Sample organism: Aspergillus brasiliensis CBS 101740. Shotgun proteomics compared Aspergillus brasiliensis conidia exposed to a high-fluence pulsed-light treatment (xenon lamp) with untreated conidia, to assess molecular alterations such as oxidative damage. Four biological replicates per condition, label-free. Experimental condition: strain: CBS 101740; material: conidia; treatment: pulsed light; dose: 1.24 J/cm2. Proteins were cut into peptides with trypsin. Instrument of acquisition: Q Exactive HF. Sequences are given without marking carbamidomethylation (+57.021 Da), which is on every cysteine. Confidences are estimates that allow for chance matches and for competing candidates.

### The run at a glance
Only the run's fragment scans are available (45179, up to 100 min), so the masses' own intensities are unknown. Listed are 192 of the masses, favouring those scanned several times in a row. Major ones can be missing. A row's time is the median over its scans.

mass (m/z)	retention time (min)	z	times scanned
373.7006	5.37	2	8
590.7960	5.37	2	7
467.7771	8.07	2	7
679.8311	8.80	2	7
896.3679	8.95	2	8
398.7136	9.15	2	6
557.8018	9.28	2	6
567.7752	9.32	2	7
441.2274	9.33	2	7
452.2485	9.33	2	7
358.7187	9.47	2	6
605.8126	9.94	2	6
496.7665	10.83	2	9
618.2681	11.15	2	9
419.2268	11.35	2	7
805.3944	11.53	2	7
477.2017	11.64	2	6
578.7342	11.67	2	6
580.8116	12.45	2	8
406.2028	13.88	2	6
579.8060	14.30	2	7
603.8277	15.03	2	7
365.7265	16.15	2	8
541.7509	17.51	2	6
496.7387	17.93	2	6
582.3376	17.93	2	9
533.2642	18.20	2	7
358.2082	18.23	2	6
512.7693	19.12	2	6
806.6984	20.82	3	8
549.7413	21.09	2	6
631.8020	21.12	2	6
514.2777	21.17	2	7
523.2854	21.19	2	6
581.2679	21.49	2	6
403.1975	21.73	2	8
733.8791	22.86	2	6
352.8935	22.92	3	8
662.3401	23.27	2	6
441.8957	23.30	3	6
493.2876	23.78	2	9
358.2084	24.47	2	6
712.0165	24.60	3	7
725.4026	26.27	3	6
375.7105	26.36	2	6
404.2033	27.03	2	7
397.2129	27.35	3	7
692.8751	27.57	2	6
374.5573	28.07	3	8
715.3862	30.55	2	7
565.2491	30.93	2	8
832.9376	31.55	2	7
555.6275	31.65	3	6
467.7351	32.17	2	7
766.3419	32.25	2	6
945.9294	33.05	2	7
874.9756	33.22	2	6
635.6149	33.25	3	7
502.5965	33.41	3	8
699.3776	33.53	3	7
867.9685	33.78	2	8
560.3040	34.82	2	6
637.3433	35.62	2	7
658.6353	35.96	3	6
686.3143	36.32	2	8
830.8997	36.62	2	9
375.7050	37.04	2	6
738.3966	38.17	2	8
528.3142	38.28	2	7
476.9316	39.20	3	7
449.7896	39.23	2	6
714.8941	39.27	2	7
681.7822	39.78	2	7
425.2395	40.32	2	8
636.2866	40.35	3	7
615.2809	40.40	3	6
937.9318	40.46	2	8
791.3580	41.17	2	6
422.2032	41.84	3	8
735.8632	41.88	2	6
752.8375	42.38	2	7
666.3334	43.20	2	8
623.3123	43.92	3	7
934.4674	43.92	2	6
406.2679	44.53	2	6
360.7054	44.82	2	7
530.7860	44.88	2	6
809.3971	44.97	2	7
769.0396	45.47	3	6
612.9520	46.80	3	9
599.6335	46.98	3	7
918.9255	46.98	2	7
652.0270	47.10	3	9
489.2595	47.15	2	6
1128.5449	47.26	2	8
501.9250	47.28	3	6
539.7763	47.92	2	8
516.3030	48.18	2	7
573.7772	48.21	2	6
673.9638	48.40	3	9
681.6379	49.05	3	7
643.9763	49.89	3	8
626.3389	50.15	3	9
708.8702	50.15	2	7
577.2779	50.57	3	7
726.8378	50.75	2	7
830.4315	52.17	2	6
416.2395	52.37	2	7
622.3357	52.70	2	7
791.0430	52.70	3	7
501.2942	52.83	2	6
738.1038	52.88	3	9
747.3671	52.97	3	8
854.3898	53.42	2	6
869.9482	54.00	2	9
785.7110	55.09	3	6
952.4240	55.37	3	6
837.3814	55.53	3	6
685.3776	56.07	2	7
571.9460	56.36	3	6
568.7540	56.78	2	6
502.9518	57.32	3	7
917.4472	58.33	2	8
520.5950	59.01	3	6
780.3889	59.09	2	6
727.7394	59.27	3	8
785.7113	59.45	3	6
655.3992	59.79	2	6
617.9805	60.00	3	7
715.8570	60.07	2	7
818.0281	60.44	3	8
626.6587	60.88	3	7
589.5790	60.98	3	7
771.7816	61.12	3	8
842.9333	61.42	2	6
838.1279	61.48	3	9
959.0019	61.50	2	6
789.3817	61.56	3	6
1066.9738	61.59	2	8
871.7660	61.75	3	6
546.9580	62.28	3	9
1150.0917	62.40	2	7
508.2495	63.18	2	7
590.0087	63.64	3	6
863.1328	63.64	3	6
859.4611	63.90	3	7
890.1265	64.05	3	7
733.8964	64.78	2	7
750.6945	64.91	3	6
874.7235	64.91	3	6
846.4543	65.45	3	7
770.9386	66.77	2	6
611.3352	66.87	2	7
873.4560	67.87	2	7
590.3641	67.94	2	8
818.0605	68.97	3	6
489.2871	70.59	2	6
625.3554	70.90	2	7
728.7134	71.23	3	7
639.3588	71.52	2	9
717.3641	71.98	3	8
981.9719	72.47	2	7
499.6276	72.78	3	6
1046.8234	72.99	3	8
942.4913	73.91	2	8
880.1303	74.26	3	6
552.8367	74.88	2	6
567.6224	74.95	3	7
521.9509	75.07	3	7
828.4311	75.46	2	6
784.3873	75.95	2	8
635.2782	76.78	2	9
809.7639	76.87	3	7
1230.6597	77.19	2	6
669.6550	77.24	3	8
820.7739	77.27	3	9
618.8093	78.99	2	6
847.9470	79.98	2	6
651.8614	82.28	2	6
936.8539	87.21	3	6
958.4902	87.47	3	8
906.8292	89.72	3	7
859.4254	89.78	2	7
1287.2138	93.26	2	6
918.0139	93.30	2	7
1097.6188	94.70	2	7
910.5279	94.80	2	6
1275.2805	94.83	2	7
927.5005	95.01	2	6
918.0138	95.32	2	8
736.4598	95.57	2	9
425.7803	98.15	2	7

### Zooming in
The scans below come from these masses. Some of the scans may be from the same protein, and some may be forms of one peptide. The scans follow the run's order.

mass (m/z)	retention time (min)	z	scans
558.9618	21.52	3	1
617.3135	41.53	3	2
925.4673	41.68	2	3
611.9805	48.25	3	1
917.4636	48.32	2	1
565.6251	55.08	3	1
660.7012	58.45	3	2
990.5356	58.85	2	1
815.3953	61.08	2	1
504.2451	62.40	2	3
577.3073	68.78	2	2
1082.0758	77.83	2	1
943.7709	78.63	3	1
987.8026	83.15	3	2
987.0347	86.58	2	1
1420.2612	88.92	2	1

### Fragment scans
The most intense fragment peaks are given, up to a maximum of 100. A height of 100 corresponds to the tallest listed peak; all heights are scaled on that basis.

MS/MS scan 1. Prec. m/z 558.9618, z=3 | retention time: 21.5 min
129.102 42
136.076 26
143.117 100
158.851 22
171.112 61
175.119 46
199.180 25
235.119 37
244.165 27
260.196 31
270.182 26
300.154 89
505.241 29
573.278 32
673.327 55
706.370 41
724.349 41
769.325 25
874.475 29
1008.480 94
Potential peptides:
- AVVFIHPTHPADTNR (prob. 99%)
Fragment ions: a2 = 143.12, y9 = 1008.48, b2 = 171.11, y6 = 673.33, y1 = 175.12, internal-HP = 235.12, y10²⁺ = 573.28, y4 = 505.24, b3 = 270.18

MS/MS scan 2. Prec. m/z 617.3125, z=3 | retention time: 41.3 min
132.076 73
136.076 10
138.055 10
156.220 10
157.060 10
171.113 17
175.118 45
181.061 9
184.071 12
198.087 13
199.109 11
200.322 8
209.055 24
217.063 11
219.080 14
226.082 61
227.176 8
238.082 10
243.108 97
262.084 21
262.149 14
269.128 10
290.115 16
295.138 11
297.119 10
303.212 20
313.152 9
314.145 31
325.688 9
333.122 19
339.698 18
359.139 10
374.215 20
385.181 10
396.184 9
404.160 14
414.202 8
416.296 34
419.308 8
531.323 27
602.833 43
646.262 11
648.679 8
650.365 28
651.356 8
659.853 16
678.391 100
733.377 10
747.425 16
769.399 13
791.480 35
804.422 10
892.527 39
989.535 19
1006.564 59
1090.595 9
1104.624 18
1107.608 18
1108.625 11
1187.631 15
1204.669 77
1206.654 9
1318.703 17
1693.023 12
Potential peptides:
- NQAAM(ox)NPTNTIFDIKR (prob. 99%)
Fragment ions: y5 = 678.39, b2 = 243.11, y10 = 1204.67, b2-NH3 = 226.08, y8 = 1006.56, y1 = 175.12, y10²⁺ = 602.83, y7 = 892.53, y6 = 791.48, y3 = 416.30, b3 = 314.15, y4 = 531.32, internal-M(ox)N = 262.08, y2 = 303.21, internal-AM(ox)N = 333.12, y8-NH3 = 989.54, y5²⁺ = 339.70, y9 = 1107.61, internal-PT-CO = 171.11, y11 = 1318.70, y11²⁺ = 659.85, internal-AAM(ox) = 290.12, y10-NH3 = 1187.63, internal-AM(ox) = 219.08, internal-AAM(ox)N = 404.16, internal-PT = 199.11, internal-NPT-H2O = 295.14, b6 = 646.26, b3-NH3 = 297.12, internal-M(ox)NP = 359.14, b4 = 385.18, y12²⁺ = 733.38, y14²⁺ = 804.42, y9-NH3 = 1090.60, internal-NPT = 313.15

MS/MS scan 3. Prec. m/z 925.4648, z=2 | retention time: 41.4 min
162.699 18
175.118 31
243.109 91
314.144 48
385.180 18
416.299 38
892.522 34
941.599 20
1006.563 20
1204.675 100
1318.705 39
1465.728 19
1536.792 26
Same neutral mass as scan 2, in a different charge state and at about the same time. Recurring here: scan 2's b3, b4, y1, y3, y7, y8, y10 and y11.
Potential peptides:
- NQAAM(ox)NPTNTIFDIKR (prob. 99%)
Fragment ions: y10 = 1204.68, b2 = 243.11, b3 = 314.14, y11 = 1318.71, y3 = 416.30, y7 = 892.52, y1 = 175.12, y13 = 1536.79, y8 = 1006.56, y12 = 1465.73, b4 = 385.18

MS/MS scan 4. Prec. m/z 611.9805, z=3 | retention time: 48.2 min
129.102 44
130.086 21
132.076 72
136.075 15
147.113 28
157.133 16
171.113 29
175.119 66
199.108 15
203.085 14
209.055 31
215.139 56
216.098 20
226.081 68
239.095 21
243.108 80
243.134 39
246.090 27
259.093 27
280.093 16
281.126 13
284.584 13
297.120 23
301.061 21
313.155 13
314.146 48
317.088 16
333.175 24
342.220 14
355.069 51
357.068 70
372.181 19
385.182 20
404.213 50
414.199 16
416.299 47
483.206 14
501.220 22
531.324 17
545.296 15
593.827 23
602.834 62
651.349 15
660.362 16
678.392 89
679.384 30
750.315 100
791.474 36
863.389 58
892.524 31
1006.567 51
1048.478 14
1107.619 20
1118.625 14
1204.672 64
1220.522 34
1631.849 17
Compared with scan 3, this peptide measures about 16.00 Da lighter. Shared peaks include that scan's b2, b3, b4, y1, y3, y7, y8 and y10.
Potential peptides:
- NQAAMNPTNTIFDIKR (prob. 99%)
Fragment ions: y5 = 678.39, b2 = 243.11, b2-NH3 = 226.08, y1 = 175.12, y10 = 1204.67, y10²⁺ = 602.83, internal-TI = 215.14, y8 = 1006.57, b3 = 314.15, y3 = 416.30, y6 = 791.47, y7 = 892.52, internal-PT-CO = 171.11, internal-MN = 246.09, y10-H2O²⁺ = 593.83, b3-NH3 = 297.12, b4 = 385.18, internal-TN = 216.10, y9 = 1107.62, y4 = 531.32, internal-PTNT = 414.20, internal-PT = 199.11, y11-NH3²⁺ = 651.35, internal-AM = 203.09

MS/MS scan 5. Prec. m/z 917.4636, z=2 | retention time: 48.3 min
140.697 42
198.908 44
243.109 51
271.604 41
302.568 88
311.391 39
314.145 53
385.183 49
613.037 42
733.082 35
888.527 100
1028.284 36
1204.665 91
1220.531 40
The same neutral mass as scan 4, in a different charge state and at about the same time. Shared peaks include scan 4's b2, b3, b4 and y10.
Potential peptides:
- NQAAMNPTNTIFDIKR (prob. 90%)
Fragment ions: y10 = 1204.67, b3 = 314.15, b2 = 243.11, b4 = 385.18

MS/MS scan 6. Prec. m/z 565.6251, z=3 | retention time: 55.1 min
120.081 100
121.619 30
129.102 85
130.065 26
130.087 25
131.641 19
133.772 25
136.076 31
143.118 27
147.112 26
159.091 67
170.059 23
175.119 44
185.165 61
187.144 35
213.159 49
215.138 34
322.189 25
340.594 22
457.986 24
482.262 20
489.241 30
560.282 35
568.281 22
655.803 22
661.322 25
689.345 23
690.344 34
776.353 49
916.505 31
Potential peptides: not identified

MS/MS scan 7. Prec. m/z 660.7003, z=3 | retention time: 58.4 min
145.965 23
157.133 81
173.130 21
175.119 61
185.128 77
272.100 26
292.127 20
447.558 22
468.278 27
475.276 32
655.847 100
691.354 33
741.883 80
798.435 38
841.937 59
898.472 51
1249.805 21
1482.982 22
Potential peptides:
- AILSLTAPGAVIAPDDSGRR (prob. 90%)
Fragment ions: y13²⁺ = 655.85, a2 = 157.13, y15²⁺ = 741.88, b2 = 185.13, y1 = 175.12, y17²⁺ = 841.94, y18²⁺ = 898.47, y16²⁺ = 798.44, y14²⁺ = 691.35, y4 = 475.28

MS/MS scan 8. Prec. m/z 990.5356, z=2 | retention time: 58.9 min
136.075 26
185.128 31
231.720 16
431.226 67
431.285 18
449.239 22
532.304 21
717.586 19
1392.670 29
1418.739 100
Potential peptides:
- AIYTLPVNSSSTTISGQIK (prob. 60%)
Fragment ions: y14 = 1418.74, b4-H2O = 431.23, b2 = 185.13, imm(Y) = 136.08, b4 = 449.24, y5 = 532.30

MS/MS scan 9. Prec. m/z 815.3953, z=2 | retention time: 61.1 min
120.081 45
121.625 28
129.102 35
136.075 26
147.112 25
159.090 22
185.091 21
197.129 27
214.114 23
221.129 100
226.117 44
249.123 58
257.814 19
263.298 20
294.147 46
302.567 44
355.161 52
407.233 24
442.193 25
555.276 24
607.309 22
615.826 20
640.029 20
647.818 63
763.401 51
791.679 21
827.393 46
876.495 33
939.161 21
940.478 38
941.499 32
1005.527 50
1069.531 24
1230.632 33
Potential peptides:
- TFSPQEISSM(ox)VLM(ox)K (prob. 99%)
Fragment ions: a2 = 221.13, y11²⁺ = 647.82, b2 = 249.12, internal-PQE = 355.16, y7-CH4SO = 763.40, y9-CH4SO = 1005.53, y2 = 294.15, y7 = 827.39, imm(F) = 120.08, y8 = 940.48, y1-H2O = 129.10, y11-CH4SO = 1230.63, y1 = 147.11, internal-SPQE = 442.19, y3 = 407.23, y9 = 1069.53, internal-PQEIS = 555.28

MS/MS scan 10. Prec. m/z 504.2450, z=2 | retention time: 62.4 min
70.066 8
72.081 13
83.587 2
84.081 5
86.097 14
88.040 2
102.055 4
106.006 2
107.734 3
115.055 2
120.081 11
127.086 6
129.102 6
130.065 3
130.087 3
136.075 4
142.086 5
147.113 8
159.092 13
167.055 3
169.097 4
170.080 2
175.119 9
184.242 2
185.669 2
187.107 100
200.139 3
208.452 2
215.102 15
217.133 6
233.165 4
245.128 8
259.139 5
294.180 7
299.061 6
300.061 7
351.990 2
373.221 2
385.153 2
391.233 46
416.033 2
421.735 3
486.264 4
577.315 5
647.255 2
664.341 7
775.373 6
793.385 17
Potential peptides:
- DVESWPFK (prob. 99%)
Fragment ions: a2 = 187.11, y3 = 391.23, y6 = 793.39, b2 = 215.10, imm(V) = 72.08, imm(W) = 159.09, imm(F) = 120.08, internal-PF = 245.13, imm(P) = 70.07, y1 = 147.11, y2 = 294.18, y5 = 664.34, y1-H2O = 129.10, y6-H2O = 775.37, internal-PF-CO = 217.13, y4 = 577.32, imm(K-NH3) = 84.08, imm(E) = 102.06, y1-NH3 = 130.09, y3-H2O = 373.22, a1 = 88.04

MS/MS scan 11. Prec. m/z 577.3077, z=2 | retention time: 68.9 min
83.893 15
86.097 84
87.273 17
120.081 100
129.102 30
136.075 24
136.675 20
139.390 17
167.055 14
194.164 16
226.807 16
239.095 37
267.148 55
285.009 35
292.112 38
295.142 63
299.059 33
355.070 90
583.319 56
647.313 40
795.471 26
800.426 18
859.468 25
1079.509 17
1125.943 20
Potential peptides:
- FFIVPDM(ox)LR (prob. 90%)
Fragment ions: imm(F) = 120.08, imm(L/I) = 86.10, b2 = 295.14, y5-CH4SO = 583.32, a2 = 267.15, y5 = 647.31, y7-CH4SO = 795.47, y7 = 859.47

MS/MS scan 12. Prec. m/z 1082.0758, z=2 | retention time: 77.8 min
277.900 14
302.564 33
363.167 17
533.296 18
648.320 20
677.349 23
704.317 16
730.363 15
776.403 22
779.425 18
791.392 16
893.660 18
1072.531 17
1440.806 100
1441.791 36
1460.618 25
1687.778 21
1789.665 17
Potential peptides:
- SFSGTLEPVQQVLKDSGLEK as its M+1 isotope (prob. 60%)
Fragment ions: y13 = 1440.81, y7 = 776.40, y6 = 648.32, y5 = 533.30, b7-H2O = 704.32

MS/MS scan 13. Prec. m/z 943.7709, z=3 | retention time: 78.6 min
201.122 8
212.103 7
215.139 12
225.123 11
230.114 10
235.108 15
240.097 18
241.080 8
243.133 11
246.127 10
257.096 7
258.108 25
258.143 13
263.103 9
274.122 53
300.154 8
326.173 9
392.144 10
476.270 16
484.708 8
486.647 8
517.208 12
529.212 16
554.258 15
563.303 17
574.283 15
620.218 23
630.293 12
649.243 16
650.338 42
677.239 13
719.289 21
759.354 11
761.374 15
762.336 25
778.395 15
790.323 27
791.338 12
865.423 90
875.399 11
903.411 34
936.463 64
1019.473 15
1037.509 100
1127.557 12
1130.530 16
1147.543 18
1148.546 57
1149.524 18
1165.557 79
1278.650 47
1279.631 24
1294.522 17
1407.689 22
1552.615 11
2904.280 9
Potential peptides: unidentified

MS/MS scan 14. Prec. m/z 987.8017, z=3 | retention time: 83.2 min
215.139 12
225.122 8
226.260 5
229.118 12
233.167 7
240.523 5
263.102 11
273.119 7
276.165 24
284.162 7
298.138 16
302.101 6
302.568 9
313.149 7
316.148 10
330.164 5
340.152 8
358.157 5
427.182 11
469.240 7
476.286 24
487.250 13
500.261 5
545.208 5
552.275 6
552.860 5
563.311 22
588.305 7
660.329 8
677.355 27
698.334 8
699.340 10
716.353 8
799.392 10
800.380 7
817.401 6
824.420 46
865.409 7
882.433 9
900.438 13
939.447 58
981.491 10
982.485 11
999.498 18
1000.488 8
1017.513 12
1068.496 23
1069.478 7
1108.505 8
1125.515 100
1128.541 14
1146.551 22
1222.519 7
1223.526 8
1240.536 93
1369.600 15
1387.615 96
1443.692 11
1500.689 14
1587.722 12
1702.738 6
Potential peptides:
- TLSNATQTTVEIDSLFDGEDFNSSITR (prob. 99%)
Fragment ions: y10 = 1125.52, y12 = 1387.62, y11 = 1240.54, y8 = 939.45, y7 = 824.42, y6 = 677.36, y4 = 476.29, y2 = 276.17, y9 = 1068.50, y5 = 563.31, b11 = 1146.55, b10-H2O = 999.50, internal-IDS-H2O = 298.14, y12-H2O = 1369.60, y13 = 1500.69, b11-H2O = 1128.54, b9-H2O = 900.44, b5 = 487.25, b10 = 1017.51, y14 = 1587.72, b2 = 215.14, internal-VE = 229.12, b14-H2O = 1443.69, internal-FD = 263.10, internal-IDS = 316.15, b8-H2O = 799.39, y11-NH3 = 1223.53, b7-H2O = 698.33, b7 = 716.35, internal-EID-H2O = 340.15, y6-NH3 = 660.33, b10-NH3 = 1000.49, b5-H2O = 469.24, b6 = 588.31, y11-H2O = 1222.52, internal-SNA = 273.12, b3-H2O = 284.16, b8-NH3 = 800.38, b8 = 817.40, y15 = 1702.74, internal-TVE = 330.16, internal-EID = 358.16

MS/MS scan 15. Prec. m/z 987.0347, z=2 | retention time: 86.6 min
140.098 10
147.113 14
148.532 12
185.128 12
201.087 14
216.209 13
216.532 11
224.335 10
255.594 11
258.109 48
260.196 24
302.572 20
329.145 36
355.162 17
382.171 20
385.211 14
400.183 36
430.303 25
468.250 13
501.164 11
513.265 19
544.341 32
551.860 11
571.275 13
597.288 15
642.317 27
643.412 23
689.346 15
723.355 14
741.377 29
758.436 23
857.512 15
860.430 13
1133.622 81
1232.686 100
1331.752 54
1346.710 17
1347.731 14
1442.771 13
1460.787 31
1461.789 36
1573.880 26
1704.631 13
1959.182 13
Potential peptides:
- AGEAALEVVFEVDVNGILK (prob. 99%)
Fragment ions: y11 = 1232.69, y10 = 1133.62, y12 = 1331.75, b3 = 258.11, b5 = 400.18, b4 = 329.15, y13 iso1 = 1461.79, y5 = 544.34, y13 = 1460.79, b8 = 741.38, y14 = 1573.88, y4 = 430.30, y2 = 260.20, y6 = 643.41, y7 = 758.44, b5-H2O = 382.17, b6 = 513.27, y8 = 857.51, internal-EA = 201.09, y1 = 147.11, y13-H2O = 1442.77, internal-AL = 185.13

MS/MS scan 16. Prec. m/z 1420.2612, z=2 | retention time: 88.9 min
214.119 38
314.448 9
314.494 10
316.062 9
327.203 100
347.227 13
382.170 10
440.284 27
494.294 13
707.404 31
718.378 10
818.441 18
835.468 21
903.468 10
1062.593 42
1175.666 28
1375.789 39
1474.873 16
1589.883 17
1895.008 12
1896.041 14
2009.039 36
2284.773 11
Potential peptides:
- NVLIYDLGGGTFDVSLLNIQGGVFTVK (prob. 99%)
Fragment ions: b3 = 327.20, y10 = 1062.59, y13 = 1375.79, b2 = 214.12, y20 = 2009.04, y7 = 707.40, y11 = 1175.67, b4 = 440.28, y8 = 835.47, y8-NH3 = 818.44, y15 = 1589.88, y14 = 1474.87, y3 = 347.23, y4 = 494.29, y18 = 1895.01, b6 = 718.38

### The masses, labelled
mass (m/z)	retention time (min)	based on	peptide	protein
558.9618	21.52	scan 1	AVVFIHPTHPADTNR	6-methylsalicylate decarboxylase (A0A1L9URW6)
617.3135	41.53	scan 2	NQAAM(ox)NPTNTIFDIKR	Endoplasmic reticulum chaperone BIP (A0A1L9UIM5)
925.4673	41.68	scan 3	NQAAM(ox)NPTNTIFDIKR	Endoplasmic reticulum chaperone BIP (A0A1L9UIM5)
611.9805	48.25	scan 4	NQAAMNPTNTIFDIKR	Endoplasmic reticulum chaperone BIP (A0A1L9UIM5)
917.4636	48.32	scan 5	NQAAMNPTNTIFDIKR	Endoplasmic reticulum chaperone BIP (A0A1L9UIM5)
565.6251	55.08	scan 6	no label	-
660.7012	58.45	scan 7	AILSLTAPGAVIAPDDSGRR	6-methylsalicylate decarboxylase (A0A1L9URW6)
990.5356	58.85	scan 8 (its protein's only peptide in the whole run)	AIYTLPVNSSSTTISGQIK (uncertain)	F-actin-capping protein subunit alpha (A0A1L9V1W9), if the peptide is right (rests on one peptide)
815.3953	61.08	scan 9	TFSPQEISSM(ox)VLM(ox)K	Endoplasmic reticulum chaperone BIP (A0A1L9UIM5)
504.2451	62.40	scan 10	DVESWPFK	Endoplasmic reticulum chaperone BIP (A0A1L9UIM5)
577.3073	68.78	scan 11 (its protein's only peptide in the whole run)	FFIVPDM(ox)LR	Small nuclear ribonucleoprotein Sm D3 (A0A1L9UH01) (rests on one peptide)
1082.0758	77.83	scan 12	SFSGTLEPVQQVLKDSGLEK as its M+1 isotope (uncertain)	Endoplasmic reticulum chaperone BIP (A0A1L9UIM5), if the peptide is right
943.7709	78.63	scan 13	no label	-
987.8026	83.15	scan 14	TLSNATQTTVEIDSLFDGEDFNSSITR	Endoplasmic reticulum chaperone BIP (A0A1L9UIM5)
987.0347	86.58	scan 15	AGEAALEVVFEVDVNGILK	Endoplasmic reticulum chaperone BIP (A0A1L9UIM5)
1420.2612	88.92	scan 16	NVLIYDLGGGTFDVSLLNIQGGVFTVK	Endoplasmic reticulum chaperone BIP (A0A1L9UIM5)

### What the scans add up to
- Scans 1 and 7: 2 peptides of 6-methylsalicylate decarboxylase (ASPBRDRAFT_119215, A0A1L9URW6). These scans cover residues 51-70 and 152-166 of its 318 residues.
- Scans 2, 3, 4, 5, 9, 10, 14, 15 and 16: 6 peptides of Endoplasmic reticulum chaperone BIP (ASPBRDRAFT_42852, A0A1L9UIM5). These scans cover residues 60-75, 89-96, 116-129, 198-224, 277-303 and 474-492 of its 614 residues. Scan 12 may belong here too.